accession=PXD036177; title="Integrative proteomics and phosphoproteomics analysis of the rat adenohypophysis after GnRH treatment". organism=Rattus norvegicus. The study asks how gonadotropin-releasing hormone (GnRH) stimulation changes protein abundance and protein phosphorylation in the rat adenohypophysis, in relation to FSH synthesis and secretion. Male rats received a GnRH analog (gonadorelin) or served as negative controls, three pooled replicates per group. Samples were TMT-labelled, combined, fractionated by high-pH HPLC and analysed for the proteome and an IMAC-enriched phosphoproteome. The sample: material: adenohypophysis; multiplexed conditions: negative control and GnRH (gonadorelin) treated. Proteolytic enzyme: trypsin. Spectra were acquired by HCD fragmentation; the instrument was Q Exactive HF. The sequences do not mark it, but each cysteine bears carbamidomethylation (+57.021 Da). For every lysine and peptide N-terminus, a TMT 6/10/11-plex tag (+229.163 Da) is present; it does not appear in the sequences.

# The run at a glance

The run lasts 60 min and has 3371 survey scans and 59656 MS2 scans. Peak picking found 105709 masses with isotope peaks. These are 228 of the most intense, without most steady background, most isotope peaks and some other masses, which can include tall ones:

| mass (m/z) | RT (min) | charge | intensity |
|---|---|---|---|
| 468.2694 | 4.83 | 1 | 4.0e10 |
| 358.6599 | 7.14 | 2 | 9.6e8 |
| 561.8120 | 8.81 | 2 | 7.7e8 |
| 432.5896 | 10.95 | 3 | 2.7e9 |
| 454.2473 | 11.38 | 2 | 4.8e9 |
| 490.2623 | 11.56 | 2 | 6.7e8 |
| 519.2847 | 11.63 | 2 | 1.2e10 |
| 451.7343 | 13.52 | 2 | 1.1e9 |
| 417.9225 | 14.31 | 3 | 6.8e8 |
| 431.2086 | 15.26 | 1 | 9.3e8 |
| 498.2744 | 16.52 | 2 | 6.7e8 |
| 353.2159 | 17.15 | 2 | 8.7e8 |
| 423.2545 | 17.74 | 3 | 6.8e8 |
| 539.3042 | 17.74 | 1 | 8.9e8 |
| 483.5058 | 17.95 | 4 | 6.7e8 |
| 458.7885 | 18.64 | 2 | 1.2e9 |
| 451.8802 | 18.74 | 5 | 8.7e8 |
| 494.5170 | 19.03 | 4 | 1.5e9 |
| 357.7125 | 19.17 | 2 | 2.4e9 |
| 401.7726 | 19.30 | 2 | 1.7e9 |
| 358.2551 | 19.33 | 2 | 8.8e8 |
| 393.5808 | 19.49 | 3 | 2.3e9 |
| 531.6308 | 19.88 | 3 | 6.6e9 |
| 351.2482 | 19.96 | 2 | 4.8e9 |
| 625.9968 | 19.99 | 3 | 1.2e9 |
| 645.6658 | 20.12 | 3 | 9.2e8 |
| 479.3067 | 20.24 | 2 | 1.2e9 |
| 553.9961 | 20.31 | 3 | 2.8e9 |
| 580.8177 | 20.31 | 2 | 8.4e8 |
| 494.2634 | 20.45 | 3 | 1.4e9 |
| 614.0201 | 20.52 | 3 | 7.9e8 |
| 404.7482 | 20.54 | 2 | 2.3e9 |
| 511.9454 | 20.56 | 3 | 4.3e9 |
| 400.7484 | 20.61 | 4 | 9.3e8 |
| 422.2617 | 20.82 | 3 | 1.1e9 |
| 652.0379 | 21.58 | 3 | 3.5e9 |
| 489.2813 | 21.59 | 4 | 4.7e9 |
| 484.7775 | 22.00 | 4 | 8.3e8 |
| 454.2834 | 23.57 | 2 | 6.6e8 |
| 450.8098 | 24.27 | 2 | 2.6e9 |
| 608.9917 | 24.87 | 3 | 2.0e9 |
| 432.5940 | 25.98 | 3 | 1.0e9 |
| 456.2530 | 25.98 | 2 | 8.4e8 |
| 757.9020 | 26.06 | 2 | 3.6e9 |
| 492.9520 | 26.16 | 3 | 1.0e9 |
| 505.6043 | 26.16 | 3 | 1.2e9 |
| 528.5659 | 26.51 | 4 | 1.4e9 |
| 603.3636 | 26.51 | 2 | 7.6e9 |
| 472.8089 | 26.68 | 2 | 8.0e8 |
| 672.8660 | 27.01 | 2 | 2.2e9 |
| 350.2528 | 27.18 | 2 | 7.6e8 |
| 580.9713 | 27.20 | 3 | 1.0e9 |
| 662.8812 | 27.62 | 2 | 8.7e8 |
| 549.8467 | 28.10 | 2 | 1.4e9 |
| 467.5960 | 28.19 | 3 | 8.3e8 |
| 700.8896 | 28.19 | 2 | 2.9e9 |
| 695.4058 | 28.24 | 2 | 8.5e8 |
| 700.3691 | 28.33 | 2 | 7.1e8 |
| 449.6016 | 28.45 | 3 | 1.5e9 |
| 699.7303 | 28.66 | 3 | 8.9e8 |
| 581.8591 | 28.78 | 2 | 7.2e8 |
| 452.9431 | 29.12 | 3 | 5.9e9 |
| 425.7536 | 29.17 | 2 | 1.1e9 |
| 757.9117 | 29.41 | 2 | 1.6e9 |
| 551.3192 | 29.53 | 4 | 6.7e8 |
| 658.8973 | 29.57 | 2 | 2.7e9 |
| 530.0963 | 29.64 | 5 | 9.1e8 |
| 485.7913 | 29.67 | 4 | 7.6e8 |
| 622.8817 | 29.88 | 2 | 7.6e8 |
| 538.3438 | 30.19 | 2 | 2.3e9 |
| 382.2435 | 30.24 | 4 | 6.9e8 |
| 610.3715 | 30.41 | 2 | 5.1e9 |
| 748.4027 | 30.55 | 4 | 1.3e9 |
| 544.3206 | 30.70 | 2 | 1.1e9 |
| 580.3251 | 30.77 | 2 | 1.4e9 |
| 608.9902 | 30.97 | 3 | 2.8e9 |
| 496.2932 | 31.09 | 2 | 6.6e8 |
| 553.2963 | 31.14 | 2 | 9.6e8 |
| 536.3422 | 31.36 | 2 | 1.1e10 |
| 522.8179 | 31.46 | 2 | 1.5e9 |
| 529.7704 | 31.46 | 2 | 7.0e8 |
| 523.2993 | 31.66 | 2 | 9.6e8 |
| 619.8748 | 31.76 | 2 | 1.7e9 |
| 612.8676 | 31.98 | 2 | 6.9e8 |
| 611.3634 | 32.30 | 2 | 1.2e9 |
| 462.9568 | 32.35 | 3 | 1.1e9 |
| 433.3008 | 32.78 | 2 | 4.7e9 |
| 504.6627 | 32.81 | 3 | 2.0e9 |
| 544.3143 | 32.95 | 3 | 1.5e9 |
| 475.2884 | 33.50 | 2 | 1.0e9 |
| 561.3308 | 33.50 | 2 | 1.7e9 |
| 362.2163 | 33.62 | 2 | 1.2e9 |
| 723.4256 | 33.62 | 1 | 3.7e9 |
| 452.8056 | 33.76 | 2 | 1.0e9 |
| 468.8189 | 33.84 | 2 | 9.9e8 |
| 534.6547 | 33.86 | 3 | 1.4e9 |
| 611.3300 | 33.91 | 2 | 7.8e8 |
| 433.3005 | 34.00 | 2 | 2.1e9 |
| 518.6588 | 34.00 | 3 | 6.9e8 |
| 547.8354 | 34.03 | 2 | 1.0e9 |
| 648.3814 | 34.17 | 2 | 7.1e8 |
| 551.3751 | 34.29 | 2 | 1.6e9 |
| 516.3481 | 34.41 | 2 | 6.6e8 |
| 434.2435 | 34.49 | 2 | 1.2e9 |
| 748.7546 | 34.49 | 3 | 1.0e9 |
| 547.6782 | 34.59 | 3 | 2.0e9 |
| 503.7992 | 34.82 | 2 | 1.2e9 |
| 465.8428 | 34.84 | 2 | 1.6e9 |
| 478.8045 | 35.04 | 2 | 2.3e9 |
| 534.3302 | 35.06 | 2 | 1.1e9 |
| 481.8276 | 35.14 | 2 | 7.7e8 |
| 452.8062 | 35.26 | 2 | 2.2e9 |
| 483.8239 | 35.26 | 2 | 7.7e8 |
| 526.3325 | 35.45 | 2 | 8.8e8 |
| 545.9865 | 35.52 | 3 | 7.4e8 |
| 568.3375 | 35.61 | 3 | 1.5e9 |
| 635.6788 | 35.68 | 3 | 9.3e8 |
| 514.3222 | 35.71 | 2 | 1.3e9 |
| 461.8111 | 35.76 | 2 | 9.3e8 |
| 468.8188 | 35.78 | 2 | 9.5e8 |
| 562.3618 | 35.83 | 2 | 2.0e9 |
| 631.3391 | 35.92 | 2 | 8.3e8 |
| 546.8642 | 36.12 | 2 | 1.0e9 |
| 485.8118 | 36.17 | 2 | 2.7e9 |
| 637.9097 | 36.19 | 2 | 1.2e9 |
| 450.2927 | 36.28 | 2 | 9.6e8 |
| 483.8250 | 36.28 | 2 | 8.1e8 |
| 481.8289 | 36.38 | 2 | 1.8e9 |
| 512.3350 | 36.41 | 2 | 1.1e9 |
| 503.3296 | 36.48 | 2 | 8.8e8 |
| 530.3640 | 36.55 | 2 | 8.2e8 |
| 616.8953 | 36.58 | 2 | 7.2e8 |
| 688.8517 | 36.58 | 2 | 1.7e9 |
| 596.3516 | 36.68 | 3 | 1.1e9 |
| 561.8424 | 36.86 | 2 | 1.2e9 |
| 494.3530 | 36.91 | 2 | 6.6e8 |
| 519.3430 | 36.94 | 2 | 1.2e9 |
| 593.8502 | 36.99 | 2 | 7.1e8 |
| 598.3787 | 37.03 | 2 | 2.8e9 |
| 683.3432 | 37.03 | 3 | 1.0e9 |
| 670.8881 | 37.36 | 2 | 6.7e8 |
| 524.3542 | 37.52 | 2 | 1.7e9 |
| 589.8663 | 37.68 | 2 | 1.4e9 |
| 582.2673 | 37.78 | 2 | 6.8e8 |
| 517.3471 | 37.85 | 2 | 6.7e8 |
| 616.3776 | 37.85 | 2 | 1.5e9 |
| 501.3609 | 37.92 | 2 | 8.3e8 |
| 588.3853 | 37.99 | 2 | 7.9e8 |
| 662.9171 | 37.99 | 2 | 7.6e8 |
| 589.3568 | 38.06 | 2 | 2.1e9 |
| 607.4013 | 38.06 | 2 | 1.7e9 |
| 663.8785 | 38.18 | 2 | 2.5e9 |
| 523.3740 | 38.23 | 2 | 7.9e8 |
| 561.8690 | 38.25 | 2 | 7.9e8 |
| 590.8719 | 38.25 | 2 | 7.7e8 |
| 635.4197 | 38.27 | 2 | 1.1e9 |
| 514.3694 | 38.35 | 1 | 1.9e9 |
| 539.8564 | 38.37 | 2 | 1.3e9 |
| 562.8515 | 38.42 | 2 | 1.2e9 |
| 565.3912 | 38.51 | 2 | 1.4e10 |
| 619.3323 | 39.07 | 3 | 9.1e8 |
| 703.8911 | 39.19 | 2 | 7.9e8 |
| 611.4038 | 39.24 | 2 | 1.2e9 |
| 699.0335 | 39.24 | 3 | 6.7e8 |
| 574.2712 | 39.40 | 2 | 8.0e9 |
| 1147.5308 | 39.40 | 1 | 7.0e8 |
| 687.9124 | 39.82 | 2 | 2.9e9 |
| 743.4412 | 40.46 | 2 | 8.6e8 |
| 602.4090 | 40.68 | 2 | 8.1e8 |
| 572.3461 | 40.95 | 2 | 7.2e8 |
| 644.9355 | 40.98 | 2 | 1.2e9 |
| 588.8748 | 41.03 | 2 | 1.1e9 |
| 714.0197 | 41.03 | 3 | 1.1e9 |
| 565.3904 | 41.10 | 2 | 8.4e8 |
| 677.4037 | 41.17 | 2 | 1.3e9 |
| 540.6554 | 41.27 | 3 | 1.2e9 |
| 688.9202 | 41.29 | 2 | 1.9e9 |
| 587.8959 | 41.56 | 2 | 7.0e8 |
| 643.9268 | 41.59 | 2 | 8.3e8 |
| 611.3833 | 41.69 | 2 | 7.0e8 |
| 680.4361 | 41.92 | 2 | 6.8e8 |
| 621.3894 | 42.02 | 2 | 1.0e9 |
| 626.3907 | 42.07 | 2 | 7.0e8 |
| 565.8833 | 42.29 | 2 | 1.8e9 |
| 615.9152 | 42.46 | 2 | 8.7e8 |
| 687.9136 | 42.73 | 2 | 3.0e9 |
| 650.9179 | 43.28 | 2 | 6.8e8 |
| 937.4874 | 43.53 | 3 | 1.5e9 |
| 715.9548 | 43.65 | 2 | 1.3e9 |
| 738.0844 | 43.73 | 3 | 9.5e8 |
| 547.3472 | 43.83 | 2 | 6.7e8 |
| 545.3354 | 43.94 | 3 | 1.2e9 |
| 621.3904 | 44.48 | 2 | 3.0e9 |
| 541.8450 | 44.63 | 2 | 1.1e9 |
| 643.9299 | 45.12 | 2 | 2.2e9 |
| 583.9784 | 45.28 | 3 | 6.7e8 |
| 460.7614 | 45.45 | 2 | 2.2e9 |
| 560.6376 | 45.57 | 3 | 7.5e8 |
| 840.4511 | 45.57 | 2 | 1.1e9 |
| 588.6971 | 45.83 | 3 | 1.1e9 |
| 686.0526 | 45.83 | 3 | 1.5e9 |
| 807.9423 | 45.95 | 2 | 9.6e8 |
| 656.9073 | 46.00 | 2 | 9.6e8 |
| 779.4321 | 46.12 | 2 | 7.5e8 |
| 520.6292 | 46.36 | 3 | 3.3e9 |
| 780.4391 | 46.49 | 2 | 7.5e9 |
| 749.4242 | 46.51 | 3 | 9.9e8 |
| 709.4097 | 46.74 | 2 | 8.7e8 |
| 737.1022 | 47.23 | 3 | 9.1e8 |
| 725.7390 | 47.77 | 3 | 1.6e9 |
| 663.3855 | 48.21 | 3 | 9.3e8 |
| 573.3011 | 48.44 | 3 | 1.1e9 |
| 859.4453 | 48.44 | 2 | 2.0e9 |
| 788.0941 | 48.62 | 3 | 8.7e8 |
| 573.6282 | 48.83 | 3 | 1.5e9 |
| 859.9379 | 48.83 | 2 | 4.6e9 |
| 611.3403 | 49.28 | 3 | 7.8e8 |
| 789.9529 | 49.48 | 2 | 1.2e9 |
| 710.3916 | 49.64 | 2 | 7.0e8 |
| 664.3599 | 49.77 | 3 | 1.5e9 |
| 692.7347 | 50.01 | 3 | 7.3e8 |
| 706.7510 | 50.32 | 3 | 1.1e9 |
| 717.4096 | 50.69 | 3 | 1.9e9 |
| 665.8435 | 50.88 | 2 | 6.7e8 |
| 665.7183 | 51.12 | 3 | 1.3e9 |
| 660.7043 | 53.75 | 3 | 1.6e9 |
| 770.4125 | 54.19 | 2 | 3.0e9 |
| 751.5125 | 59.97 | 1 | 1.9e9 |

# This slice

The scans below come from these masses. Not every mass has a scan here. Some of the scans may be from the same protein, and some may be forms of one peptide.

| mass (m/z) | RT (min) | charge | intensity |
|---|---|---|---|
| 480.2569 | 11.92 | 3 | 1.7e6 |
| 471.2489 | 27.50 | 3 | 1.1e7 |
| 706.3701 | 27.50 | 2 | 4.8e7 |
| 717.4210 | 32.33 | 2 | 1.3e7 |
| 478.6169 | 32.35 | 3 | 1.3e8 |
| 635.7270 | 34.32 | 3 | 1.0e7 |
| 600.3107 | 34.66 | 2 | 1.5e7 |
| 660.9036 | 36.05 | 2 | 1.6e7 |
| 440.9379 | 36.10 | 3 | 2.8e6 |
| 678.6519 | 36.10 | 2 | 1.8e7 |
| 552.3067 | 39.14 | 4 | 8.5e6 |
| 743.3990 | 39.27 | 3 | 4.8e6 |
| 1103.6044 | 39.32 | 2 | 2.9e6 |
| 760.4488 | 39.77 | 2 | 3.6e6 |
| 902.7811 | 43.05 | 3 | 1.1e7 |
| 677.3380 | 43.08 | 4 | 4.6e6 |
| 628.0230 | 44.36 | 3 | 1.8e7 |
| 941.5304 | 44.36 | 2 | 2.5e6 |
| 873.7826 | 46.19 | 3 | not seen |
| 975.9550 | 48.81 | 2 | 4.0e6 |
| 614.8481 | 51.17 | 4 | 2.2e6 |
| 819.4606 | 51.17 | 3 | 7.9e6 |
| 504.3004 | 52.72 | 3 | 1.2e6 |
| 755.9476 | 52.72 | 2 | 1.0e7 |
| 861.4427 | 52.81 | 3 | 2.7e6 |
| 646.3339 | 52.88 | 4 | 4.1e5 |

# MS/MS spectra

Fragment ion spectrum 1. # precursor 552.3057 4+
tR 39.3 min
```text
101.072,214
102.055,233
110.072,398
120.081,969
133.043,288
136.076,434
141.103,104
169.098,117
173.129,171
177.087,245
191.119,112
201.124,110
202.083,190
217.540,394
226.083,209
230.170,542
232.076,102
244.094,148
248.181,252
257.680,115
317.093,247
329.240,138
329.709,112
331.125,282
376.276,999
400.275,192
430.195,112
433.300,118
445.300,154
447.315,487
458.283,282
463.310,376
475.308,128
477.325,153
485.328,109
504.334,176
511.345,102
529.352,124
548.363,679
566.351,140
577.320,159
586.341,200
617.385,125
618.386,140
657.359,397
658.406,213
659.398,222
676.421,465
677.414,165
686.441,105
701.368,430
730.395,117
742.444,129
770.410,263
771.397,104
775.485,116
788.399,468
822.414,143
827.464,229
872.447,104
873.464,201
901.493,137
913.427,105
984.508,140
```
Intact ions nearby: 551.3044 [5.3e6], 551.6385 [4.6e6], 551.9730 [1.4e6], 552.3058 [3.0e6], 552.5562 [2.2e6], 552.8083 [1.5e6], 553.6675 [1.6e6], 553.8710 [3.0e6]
Assignments: 376.276 (y1), 447.315 (y2), 548.363 (y3), 676.421 (y4), 775.485 (y5), 458.283 (b2), 586.341 (b3), 701.368 (b4), 788.399 (b5), 901.493 (b6), 658.406 (y4-H2O), 659.398 (y4-NH3), 329.709 (y4-H2O^2), 331.125 (int QDS), 430.195 (int VSNE), 101.072 (imm(Q)), 102.055 (imm(E)), 230.170 (cleaved tag)
Peptide: DIQDSLTVSNEVQTAK (confidence 99%)
From: F-actin-capping protein subunit alpha-2 (Capza2, Q3T1K5)

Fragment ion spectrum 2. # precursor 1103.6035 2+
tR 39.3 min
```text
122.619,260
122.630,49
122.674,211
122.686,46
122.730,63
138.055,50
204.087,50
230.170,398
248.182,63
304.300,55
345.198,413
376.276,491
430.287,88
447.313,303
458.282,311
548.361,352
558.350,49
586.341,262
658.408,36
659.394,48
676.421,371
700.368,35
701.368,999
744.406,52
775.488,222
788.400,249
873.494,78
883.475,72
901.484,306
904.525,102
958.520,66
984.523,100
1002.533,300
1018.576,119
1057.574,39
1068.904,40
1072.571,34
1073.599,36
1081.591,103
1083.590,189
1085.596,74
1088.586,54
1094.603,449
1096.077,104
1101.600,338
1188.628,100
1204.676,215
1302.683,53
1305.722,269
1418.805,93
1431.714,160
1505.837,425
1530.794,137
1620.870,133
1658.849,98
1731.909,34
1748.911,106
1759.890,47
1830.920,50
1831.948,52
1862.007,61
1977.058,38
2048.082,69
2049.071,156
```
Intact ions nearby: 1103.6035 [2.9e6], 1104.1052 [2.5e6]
The same neutral mass as scan 1, in a different charge state and at about the same time. Shared peaks include scan 1's b4, b5, b6, y1, y2, y3, y4 and y5.
Assignments: 376.276 (y1), 447.313 (y2), 548.361 (y3), 676.421 (y4), 775.488 (y5), 904.525 (y6), 1018.576 (y7), 1204.676 (y9), 1305.722 (y10), 1418.805 (y11), 1505.837 (y12), 1620.870 (y13), 1748.911 (y14), 1862.007 (y15), 345.198 (b1), 458.282 (b2), 586.341 (b3), 701.368 (b4), 788.400 (b5), 901.484 (b6), 1002.533 (b7), 1101.600 (b8), 1188.628 (b9), 1302.683 (b10), 1431.714 (b11), 1530.794 (b12), 1658.849 (b13), 1759.890 (b14), 1830.920 (b15), 658.408 (y4-H2O), 659.394 (y4-NH3), 1088.586 (y8-NH3), 1731.909 (y14-NH3), 883.475 (b6-H2O), 984.523 (b7-H2O), 1083.590 (b8-H2O), 430.287 (a2), 558.350 (a3), 873.494 (a6), 1073.599 (a8), 1094.603 (prec-H2O^2), 230.170 (cleaved tag)
Peptide: DIQDSLTVSNEVQTAK (confidence 99%)
From: F-actin-capping protein subunit alpha-2 (Capza2, Q3T1K5)

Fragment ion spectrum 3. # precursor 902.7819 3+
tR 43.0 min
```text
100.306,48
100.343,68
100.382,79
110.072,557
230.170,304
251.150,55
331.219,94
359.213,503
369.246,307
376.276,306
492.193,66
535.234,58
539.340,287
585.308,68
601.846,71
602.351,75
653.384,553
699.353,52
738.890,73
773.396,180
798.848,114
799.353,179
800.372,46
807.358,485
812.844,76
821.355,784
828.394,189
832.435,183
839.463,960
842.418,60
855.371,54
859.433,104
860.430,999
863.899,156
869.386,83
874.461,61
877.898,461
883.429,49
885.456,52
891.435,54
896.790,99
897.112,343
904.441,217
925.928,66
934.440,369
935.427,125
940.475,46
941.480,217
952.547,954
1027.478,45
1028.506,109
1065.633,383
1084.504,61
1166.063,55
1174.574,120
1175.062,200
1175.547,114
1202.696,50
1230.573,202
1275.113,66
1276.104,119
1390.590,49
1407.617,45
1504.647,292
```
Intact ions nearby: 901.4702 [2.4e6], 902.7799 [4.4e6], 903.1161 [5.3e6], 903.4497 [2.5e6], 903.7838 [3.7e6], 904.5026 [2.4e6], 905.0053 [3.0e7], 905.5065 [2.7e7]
Assignments: 376.276 (y1), 539.340 (y2), 653.384 (y3), 839.463 (y4), 952.547 (y5), 1065.633 (y6), 1202.696 (y7), 601.846 (y7^2), 738.890 (y9^2), 883.429 (y12^2), 1174.574 (y17^2), 359.213 (b1), 585.308 (b3), 699.353 (b4), 828.394 (b5), 941.480 (b6), 1028.506 (b7), 1230.573 (b9), 1390.590 (b10), 1504.647 (b11), 821.355 (b12^2), 877.898 (b13^2), 934.440 (b14^2), 1027.478 (b15^2), 1084.504 (b16^2), 812.844 (b12-NH3^2), 869.386 (b13-NH3^2), 925.928 (b14-NH3^2), 331.219 (a1), 897.112 (prec-NH3^3), 251.150 (int HL), 110.072 (imm(H)), 230.170 (cleaved tag), 602.351 (y7^2+i)
Peptide: EPENEISSDCNHLLWNYK (confidence 99%)
From: Golgi apparatus protein 1 (Glg1, Q62638)

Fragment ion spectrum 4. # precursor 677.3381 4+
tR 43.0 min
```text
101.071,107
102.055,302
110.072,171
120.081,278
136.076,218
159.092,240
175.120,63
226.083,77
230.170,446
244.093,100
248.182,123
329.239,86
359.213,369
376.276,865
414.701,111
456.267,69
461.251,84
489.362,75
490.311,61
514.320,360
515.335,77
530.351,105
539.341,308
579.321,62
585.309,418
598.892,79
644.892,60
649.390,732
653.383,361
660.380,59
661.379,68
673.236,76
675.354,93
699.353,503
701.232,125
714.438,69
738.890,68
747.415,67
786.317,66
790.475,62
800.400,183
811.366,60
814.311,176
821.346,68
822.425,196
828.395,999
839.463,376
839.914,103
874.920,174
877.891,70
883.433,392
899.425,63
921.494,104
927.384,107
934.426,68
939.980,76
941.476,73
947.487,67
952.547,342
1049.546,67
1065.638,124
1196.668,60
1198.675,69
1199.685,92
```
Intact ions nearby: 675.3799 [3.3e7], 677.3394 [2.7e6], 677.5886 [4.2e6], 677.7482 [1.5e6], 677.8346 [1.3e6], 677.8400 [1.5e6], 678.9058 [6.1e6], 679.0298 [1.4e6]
The same neutral mass as scan 3, at another charge and at about the same time. Shared peaks include that scan's y1, y2, y3, y4, y5, y6, y9^2 and y12^2.
Assignments: 376.276 (y1), 539.341 (y2), 653.383 (y3), 839.463 (y4), 952.547 (y5), 1065.638 (y6), 738.890 (y9^2), 839.914 (y11^2), 883.433 (y12^2), 939.980 (y13^2), 359.213 (b1), 456.267 (b2), 585.309 (b3), 699.353 (b4), 828.395 (b5), 941.476 (b6), 821.346 (b12^2), 877.891 (b13^2), 874.920 (y12-NH3^2), 811.366 (b5-NH3), 800.400 (a5), 226.083 (int EN-H2O), 244.093 (int EN), 102.055 (imm(E)), 110.072 (imm(H)), 136.076 (imm(Y)), 159.092 (imm(W)), 230.170 (cleaved tag)
Peptide: EPENEISSDCNHLLWNYK (confidence 99%)
From: Golgi apparatus protein 1 (Glg1, Q62638)

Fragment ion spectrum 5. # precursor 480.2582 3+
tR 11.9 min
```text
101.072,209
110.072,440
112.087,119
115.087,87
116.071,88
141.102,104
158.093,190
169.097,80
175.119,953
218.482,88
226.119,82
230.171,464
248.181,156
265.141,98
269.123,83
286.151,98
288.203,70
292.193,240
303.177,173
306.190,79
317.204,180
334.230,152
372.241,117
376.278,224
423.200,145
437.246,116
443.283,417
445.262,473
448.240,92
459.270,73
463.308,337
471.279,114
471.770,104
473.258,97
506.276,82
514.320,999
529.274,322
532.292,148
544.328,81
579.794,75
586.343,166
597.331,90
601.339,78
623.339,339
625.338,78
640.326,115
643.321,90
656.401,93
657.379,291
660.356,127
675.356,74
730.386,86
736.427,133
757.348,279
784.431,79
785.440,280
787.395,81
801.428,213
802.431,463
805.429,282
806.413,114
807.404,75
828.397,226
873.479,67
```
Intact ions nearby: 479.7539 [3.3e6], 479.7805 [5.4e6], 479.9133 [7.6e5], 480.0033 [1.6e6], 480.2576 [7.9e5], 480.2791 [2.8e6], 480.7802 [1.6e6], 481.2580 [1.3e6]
Assignments: 175.119 (y1), 303.177 (y2), 529.274 (y4), 265.141 (y4^2), 643.321 (y5), 828.397 (y8), 372.241 (b2), 443.283 (b3), 514.320 (b4), 158.093 (y1-NH3), 286.151 (y2-NH3), 226.119 (int PAG), 269.123 (int GNP), 101.072 (imm(Q)), 112.087 (imm(R-NH3)), 230.171 (cleaved tag)
Peptide: AAAAPAGGNPEQR (confidence 99%)
From: Male-specific lethal 1 homolog (Msl1, A6HIV0)

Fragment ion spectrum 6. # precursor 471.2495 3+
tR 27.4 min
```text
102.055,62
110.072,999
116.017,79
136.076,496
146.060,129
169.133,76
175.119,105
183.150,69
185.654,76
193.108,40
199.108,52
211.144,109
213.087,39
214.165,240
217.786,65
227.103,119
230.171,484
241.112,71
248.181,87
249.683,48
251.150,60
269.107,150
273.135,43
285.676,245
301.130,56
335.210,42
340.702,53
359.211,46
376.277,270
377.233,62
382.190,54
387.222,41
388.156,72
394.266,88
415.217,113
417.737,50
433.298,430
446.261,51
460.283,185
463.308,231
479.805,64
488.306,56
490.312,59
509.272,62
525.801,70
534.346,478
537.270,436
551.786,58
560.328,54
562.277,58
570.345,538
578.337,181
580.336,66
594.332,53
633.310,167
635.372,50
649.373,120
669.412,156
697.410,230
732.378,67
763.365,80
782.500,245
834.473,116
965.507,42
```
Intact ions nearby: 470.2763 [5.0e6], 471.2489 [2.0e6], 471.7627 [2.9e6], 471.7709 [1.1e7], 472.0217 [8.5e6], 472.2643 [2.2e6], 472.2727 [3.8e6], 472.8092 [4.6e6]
Assignments: 376.277 (y1), 463.308 (y2), 578.337 (y3), 649.373 (y4), 537.270 (b2), 763.365 (b4), 560.328 (y3-H2O), 509.272 (a2), 102.055 (imm(E)), 230.171 (cleaved tag)
Peptide: FCPEADSK (confidence 99%)
From: Golgi apparatus protein 1 (Glg1, Q62638)

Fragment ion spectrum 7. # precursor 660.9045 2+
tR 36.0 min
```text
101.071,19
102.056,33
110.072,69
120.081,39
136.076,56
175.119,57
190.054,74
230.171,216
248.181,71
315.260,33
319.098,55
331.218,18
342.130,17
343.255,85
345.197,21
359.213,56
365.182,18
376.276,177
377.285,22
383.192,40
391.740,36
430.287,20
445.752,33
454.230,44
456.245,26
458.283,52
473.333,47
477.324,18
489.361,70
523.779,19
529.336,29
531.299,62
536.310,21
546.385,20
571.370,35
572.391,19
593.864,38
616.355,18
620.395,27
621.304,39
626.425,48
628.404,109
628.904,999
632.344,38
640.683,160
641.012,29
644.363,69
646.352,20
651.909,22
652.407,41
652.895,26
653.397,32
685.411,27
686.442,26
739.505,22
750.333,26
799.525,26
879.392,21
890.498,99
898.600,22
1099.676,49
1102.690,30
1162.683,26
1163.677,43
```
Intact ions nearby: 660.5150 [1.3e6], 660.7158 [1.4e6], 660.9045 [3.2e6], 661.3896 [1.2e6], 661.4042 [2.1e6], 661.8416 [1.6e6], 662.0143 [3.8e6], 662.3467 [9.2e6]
Assignments: 376.276 (y1), 489.361 (y2), 359.213 (b1), 458.283 (b2), 571.370 (b3), 685.411 (b4), 686.442 (y4-CH4SO), 799.525 (y5-CH4SO), 898.600 (y6-CH4SO), 331.218 (a1), 430.287 (a2), 628.904 (prec-CH4SO^2), 102.056 (imm(E)), 230.171 (cleaved tag)
Peptide: EVLNM[Oxidation]LK (confidence 90%)
From: Golgi apparatus protein 1 (Glg1, Q62638)

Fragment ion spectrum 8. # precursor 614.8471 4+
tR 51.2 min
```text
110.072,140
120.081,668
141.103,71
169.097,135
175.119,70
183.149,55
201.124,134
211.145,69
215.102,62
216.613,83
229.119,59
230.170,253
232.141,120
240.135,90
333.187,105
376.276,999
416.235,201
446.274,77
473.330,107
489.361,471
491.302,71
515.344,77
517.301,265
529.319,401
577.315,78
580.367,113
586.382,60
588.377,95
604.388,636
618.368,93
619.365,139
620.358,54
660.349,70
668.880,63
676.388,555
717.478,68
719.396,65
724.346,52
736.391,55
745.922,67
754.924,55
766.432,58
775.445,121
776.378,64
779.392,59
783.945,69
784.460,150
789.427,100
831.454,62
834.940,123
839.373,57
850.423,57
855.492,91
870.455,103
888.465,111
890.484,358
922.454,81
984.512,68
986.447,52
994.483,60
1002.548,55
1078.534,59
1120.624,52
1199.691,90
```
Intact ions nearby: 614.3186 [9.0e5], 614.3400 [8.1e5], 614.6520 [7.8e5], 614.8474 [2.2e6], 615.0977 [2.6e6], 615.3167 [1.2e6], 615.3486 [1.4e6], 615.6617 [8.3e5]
Assignments: 376.276 (y1), 489.361 (y2), 604.388 (y3), 717.478 (y4), 1120.624 (y8), 783.945 (y12^2), 416.235 (b2), 529.319 (b3), 676.388 (b4), 890.484 (b6), 1199.691 (b9), 668.880 (b10^2), 719.396 (b11^2), 754.924 (b12^2), 834.940 (b13^2), 870.455 (b14^2), 984.512 (b16^2), 586.382 (y3-H2O), 1002.548 (y7-NH3), 745.922 (b12-H2O^2), 201.124 (int DI-CO), 215.102 (int VD), 229.119 (int DI), 110.072 (imm(H)), 120.081 (imm(F)), 230.170 (cleaved tag)
Peptide: ADIFVDPVLHTACALDIK (confidence 99%)
From: Golgi apparatus protein 1 (Glg1, Q62638)

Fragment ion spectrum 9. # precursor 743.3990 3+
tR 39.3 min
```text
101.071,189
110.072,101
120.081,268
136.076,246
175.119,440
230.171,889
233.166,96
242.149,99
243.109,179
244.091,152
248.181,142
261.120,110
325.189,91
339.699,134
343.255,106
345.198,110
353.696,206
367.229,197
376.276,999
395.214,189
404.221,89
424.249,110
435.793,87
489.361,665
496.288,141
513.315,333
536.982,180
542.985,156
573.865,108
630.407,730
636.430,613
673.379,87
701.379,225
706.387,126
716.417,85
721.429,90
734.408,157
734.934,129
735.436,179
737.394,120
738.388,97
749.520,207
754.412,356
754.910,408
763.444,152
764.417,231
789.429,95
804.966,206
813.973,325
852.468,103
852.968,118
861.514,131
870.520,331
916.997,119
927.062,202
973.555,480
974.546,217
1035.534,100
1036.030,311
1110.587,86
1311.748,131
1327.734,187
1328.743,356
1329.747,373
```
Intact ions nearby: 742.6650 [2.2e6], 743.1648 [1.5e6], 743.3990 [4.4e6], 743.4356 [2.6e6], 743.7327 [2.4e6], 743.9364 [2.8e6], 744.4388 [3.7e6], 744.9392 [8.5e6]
Assignments: none made
Peptide: no peptide assigned

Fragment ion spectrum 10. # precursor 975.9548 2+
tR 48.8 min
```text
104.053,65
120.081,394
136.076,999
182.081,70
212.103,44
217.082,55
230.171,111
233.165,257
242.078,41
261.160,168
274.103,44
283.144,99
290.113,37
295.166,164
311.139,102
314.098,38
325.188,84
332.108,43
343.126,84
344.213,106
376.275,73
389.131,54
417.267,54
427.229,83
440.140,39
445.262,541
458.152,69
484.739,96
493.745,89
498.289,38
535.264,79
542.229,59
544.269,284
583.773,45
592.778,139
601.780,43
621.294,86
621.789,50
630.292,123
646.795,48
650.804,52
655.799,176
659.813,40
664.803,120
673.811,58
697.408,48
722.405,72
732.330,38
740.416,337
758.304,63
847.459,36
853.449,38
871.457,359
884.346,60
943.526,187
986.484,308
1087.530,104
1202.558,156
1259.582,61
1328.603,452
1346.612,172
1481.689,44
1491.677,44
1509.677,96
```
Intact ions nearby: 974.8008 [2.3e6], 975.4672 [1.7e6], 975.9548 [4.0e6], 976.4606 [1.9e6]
Assignments: none made
Peptide: not identified

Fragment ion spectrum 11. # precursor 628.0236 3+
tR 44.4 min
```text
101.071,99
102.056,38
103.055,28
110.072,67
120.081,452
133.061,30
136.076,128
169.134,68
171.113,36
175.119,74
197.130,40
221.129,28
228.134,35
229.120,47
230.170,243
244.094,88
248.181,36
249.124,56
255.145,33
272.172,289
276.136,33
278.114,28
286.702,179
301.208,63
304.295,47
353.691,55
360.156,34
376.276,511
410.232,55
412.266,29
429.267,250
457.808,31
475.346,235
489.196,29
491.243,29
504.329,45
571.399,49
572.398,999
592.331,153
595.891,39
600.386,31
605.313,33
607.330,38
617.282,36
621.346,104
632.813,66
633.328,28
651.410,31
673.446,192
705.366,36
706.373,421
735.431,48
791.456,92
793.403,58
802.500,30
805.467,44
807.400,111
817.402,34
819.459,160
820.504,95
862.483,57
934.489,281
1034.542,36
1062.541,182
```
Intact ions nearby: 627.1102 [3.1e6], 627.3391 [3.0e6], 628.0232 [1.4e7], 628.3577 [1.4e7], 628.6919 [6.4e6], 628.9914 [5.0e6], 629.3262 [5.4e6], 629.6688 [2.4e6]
Assignments: 376.276 (y1), 475.346 (y2), 572.398 (y3), 286.702 (y3^2), 673.446 (y4), 301.208 (b1), 429.267 (b2), 592.331 (b3), 706.373 (b4), 819.459 (b5), 934.489 (b6), 1062.541 (b7), 802.500 (y5-H2O), 169.134 (int PV-CO), 197.130 (int PV), 221.129 (int FT-CO), 228.134 (int NL), 229.120 (int LD), 244.094 (int DQ), 249.124 (int FT), 276.136 (int QF), 278.114 (int YN), 101.071 (imm(Q)), 120.081 (imm(F)), 136.076 (imm(Y)), 230.170 (cleaved tag)
Peptide: AQYNLDQFTPVK (confidence 99%)
From: F-actin-capping protein subunit alpha-2 (Capza2, Q3T1K5)

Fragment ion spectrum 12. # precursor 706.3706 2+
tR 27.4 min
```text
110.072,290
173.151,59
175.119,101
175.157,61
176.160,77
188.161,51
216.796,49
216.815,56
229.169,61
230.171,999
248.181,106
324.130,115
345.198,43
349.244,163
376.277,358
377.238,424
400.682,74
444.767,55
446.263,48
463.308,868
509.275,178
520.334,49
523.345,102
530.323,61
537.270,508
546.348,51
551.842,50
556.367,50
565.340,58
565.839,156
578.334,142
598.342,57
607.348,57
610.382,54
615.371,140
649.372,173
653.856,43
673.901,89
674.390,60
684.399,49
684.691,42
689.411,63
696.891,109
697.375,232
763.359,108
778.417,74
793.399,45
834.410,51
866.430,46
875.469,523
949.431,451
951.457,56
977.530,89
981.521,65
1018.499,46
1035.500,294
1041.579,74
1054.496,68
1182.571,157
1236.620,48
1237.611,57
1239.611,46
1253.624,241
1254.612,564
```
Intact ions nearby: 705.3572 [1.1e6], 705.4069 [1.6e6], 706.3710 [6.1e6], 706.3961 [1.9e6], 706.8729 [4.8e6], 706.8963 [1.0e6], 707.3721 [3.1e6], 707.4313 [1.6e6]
The same neutral mass as scan 6, in a different charge state and at about the same time. Recurring here: scan 6's b2, b4, y1, y2, y3 and y4.
Assignments: 376.277 (y1), 463.308 (y2), 578.334 (y3), 649.372 (y4), 778.417 (y5), 875.469 (y6), 1035.500 (y7), 377.238 (b1), 537.270 (b2), 763.359 (b4), 834.410 (b5), 949.431 (b6), 349.244 (a1), 509.275 (a2), 230.171 (cleaved tag)
Peptide: FCPEADSK (confidence 99%)
From: Golgi apparatus protein 1 (Glg1, Q62638)

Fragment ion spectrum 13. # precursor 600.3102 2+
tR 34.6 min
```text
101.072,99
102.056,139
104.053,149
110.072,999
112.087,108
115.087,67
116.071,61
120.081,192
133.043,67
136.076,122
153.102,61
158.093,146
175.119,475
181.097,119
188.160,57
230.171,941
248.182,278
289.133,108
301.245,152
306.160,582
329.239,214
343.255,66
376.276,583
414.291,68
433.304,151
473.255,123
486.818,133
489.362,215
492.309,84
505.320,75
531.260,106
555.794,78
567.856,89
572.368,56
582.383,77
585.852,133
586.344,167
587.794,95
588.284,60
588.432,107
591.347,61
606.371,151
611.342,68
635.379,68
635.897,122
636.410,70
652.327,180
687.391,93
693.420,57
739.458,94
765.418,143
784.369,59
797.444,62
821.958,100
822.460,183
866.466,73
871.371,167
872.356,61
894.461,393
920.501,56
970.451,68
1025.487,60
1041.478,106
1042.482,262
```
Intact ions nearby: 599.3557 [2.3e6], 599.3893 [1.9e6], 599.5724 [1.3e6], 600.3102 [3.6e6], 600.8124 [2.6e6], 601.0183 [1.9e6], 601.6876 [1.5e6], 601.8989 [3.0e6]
Assignments: 175.119 (y1), 306.160 (y2), 329.239 (b1), 652.327 (b3), 765.418 (b4), 894.461 (b5), 158.093 (y1-NH3), 289.133 (y2-NH3), 531.260 (y4-NH3), 301.245 (a1), 866.466 (a5), 102.056 (imm(E)), 104.053 (imm(M)), 112.087 (imm(R-NH3)), 133.043 (imm(C(cam))), 136.076 (imm(Y)), 230.171 (cleaved tag)
Peptide: VYCLEMR (confidence 99%)
From: Mitofusin-2 (Mfn2, Q8R500)

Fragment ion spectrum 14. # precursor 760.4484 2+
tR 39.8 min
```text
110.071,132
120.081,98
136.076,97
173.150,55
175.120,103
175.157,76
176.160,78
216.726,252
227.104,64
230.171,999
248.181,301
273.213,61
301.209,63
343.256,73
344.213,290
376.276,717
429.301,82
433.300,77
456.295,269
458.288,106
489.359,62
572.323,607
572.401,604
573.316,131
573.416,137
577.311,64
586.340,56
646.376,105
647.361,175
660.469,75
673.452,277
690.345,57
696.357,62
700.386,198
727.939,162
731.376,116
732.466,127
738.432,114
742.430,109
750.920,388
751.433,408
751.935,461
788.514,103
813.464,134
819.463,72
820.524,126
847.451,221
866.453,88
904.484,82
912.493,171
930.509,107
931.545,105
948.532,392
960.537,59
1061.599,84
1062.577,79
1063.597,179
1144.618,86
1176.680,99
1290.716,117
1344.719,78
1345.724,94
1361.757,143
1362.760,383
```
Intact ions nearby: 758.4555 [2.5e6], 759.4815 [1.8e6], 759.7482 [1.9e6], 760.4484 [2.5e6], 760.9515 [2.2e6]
Against scan 11, this peptide measures about 362.17 Da lighter. Shared peaks include scan 11's y1 and y3. Shifted by that mass: that scan's b4 to 344.213 (b1 here), b6 to 572.323 (b3 here), b7 to 700.386 (b4 here).
Assignments: 376.276 (y1), 572.401 (y3), 1063.597 (y7), 1176.680 (y8), 344.213 (b1), 572.323 (b3), 700.386 (b4), 847.451 (b5), 1144.618 (b8), 931.545 (y6-NH3), 429.301 (a2), 751.935 (prec-NH3^2), 120.081 (imm(F)), 230.171 (cleaved tag)
Peptide: NLDQFTPVK (confidence 99%)
From: F-actin-capping protein subunit alpha-2 (Capza2, Q3T1K5)

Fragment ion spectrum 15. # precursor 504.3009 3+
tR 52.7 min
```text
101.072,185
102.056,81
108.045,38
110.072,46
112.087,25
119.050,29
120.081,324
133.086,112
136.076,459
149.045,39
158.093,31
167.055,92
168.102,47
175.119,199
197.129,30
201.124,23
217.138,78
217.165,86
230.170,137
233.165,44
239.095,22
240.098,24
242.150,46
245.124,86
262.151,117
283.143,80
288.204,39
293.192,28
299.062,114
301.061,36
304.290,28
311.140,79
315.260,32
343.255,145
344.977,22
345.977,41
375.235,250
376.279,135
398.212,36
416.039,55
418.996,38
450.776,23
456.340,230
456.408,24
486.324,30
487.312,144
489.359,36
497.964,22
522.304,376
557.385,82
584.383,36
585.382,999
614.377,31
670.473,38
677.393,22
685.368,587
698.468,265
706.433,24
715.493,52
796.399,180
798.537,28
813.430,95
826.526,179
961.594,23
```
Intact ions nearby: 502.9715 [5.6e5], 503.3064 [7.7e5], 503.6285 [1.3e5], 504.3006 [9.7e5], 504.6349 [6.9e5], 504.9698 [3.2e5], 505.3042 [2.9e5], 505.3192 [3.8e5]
Assignments: 175.119 (y1), 262.151 (y2), 375.235 (y3), 522.304 (y4), 685.368 (y5), 813.430 (y6), 343.255 (b1), 456.340 (b2), 585.382 (b3), 698.468 (b4), 826.526 (b5), 158.093 (y1-NH3), 245.124 (y2-NH3), 796.399 (y6-NH3), 398.212 (y6-H2O^2), 315.260 (a1), 557.385 (a3), 670.473 (a4), 201.124 (int IS), 242.150 (int LQ), 283.143 (int YF-CO), 311.140 (int YF), 101.072 (imm(Q)), 102.056 (imm(E)), 112.087 (imm(R-NH3)), 120.081 (imm(F)), 136.076 (imm(Y)), 230.170 (cleaved tag)
Peptide: LLELQYFISR (confidence 99%)
From: Golgi apparatus protein 1 (Glg1, Q62638)

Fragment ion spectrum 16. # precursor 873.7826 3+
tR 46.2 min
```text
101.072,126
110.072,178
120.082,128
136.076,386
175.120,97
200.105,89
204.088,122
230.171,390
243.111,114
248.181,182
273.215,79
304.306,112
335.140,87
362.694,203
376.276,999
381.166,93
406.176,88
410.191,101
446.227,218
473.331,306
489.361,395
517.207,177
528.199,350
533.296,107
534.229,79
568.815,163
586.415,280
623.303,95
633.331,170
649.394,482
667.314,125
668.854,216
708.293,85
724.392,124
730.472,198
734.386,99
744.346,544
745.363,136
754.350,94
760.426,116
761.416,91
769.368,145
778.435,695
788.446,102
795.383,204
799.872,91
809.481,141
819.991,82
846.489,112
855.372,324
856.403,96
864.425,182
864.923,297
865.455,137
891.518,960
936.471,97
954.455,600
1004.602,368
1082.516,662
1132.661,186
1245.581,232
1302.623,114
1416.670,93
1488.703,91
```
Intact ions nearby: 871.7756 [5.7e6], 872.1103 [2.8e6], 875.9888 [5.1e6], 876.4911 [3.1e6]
Assignments: 376.276 (y1), 489.361 (y2), 649.394 (y3), 778.435 (y4), 891.518 (y5), 1004.602 (y6), 1132.661 (y7), 667.314 (b3), 754.350 (b4), 954.455 (b6), 1082.516 (b7), 1245.581 (b8), 760.426 (y4-H2O), 761.416 (y4-NH3), 200.105 (int AQ), 243.111 (int GNA), 406.176 (int YGNA), 101.072 (imm(Q)), 136.076 (imm(Y)), 230.171 (cleaved tag)
Peptide: NYCSTVQYGNAQIIECLK (confidence 99%)
From: Golgi apparatus protein 1 (Glg1, Q62638)

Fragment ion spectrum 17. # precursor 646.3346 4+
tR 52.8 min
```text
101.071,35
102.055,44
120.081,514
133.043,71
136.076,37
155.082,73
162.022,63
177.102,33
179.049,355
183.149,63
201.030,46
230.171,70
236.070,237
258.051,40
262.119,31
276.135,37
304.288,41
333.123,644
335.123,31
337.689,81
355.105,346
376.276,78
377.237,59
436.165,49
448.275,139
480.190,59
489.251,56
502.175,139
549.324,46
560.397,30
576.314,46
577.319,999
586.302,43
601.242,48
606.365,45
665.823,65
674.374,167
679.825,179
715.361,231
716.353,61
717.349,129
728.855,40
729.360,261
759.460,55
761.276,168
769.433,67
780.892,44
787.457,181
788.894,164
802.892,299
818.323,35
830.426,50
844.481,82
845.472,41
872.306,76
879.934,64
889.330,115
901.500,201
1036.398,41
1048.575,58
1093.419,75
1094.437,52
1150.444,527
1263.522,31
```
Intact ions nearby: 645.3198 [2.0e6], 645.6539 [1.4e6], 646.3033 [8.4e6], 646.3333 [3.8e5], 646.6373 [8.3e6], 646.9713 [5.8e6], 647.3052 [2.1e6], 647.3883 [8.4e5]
Assignments: 376.276 (y1), 606.365 (y3), 769.433 (y4), 489.251 (b3), 586.302 (b4), 717.349 (b5), 830.426 (b6), 102.055 (imm(E)), 133.043 (imm(C(cam))), 136.076 (imm(Y)), 230.171 (cleaved tag)
Peptide: SGDPMILSCLMEHLYTEK (confidence 90%)
From: Golgi apparatus protein 1 (Glg1, Q62638)

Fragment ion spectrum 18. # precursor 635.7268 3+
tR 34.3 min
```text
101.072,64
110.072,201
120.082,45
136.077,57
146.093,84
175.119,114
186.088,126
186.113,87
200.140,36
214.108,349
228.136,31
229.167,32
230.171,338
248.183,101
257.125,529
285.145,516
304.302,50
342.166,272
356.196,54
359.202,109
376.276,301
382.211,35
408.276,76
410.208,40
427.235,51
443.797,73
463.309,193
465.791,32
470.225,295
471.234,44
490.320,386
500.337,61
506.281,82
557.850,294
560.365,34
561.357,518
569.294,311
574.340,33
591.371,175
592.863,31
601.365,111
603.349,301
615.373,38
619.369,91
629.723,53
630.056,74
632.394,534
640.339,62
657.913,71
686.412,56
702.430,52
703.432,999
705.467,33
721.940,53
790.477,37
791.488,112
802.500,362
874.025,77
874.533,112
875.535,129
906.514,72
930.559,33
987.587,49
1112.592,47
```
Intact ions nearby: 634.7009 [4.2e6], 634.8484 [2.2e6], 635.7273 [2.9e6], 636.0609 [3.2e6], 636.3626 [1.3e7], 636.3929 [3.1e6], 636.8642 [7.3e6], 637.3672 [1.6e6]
Assignments: 376.276 (y1), 463.309 (y2), 591.371 (y3), 791.488 (y5), 906.514 (y6), 408.276 (b3^2), 443.797 (b4^2), 500.337 (b5^2), 557.850 (b6^2), 601.365 (b7^2), 657.913 (b8^2), 721.940 (b9^2), 574.340 (y3-NH3), 629.723 (prec-H2O^3), 630.056 (prec-NH3^3), 101.072 (imm(Q)), 230.171 (cleaved tag)
Peptide: KVEALDSLQSK (confidence 99%)
From: Mitofusin-2 (Mfn2, Q8R500)

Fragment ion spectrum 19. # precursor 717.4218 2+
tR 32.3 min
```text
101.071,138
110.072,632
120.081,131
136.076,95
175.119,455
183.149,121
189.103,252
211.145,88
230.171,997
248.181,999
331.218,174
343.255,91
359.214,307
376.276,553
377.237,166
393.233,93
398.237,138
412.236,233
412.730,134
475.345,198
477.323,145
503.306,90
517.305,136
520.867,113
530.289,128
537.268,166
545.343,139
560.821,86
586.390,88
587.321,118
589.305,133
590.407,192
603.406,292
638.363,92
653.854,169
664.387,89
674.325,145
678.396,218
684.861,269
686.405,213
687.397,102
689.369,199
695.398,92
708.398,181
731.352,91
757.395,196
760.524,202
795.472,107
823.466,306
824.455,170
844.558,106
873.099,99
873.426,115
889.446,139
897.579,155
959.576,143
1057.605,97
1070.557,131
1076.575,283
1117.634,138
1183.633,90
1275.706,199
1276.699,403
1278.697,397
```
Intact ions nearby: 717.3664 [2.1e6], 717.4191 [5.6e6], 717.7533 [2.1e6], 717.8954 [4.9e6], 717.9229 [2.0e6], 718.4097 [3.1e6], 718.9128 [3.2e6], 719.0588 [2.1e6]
Assignments: 376.276 (y1), 477.323 (y2), 590.407 (y3), 760.524 (y5), 897.579 (y6), 1057.605 (y7), 377.237 (b1), 537.268 (b2), 674.325 (b3), 731.352 (b4), 110.072 (imm(H)), 120.081 (imm(F)), 230.171 (cleaved tag)
Peptide: FCHGILTK (confidence 99%)
From: Golgi apparatus protein 1 (Glg1, Q62638)

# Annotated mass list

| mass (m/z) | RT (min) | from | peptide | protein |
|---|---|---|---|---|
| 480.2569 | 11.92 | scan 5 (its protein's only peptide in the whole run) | AAAAPAGGNPEQR | Msl1 (rests on one peptide) |
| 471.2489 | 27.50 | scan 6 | FCPEADSK | Glg1 |
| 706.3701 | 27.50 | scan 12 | FCPEADSK | Glg1 |
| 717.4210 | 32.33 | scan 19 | FCHGILTK | Glg1 |
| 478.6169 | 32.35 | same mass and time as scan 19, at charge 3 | FCHGILTK | Glg1 |
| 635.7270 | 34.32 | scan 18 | KVEALDSLQSK | Mfn2 |
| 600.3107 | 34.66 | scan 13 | VYCLEMR | Mfn2 |
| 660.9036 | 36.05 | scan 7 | EVLNM[Oxidation]LK | Glg1 |
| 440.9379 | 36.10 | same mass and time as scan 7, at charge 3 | EVLNM[Oxidation]LK | Glg1 |
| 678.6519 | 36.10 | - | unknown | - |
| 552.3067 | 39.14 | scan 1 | DIQDSLTVSNEVQTAK | Capza2 |
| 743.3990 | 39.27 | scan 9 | unknown | - |
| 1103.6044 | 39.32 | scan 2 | DIQDSLTVSNEVQTAK | Capza2 |
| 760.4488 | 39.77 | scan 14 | NLDQFTPVK | Capza2 |
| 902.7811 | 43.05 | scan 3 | EPENEISSDCNHLLWNYK | Glg1 |
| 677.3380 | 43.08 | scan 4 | EPENEISSDCNHLLWNYK | Glg1 |
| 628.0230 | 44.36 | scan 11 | AQYNLDQFTPVK | Capza2 |
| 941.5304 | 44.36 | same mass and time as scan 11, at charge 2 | AQYNLDQFTPVK | Capza2 |
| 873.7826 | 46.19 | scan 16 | NYCSTVQYGNAQIIECLK | Glg1 |
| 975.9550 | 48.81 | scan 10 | unknown | - |
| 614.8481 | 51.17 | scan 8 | ADIFVDPVLHTACALDIK | Glg1 |
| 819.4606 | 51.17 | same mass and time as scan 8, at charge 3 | ADIFVDPVLHTACALDIK | Glg1 |
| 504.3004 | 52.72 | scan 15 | LLELQYFISR | Glg1 |
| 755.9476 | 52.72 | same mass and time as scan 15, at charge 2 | LLELQYFISR | Glg1 |
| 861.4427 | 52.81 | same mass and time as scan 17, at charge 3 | SGDPMILSCLMEHLYTEK | Glg1 |
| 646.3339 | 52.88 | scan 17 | SGDPMILSCLMEHLYTEK | Glg1 |

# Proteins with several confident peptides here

- Scans 1, 2, 11 and 14: 3 peptides of F-actin-capping protein subunit alpha-2 (Capza2, Q3T1K5). These scans cover residues 55-66 and 211-226 of its 286 residues.
- Scans 3, 4, 6, 7, 8, 12, 15, 16, 17 and 19: 8 peptides of Golgi apparatus protein 1 (Glg1, Q62638). These scans cover residues 138-155, 512-529, 538-547, 824-841, 883-890, 941-948, 1041-1047 and 1051-1068 of its 1171 residues.
- Scans 13 and 18: 2 peptides of Mitofusin-2 (Mfn2, Q8R500). These scans cover residues 388-394 and 720-730 of its 757 residues.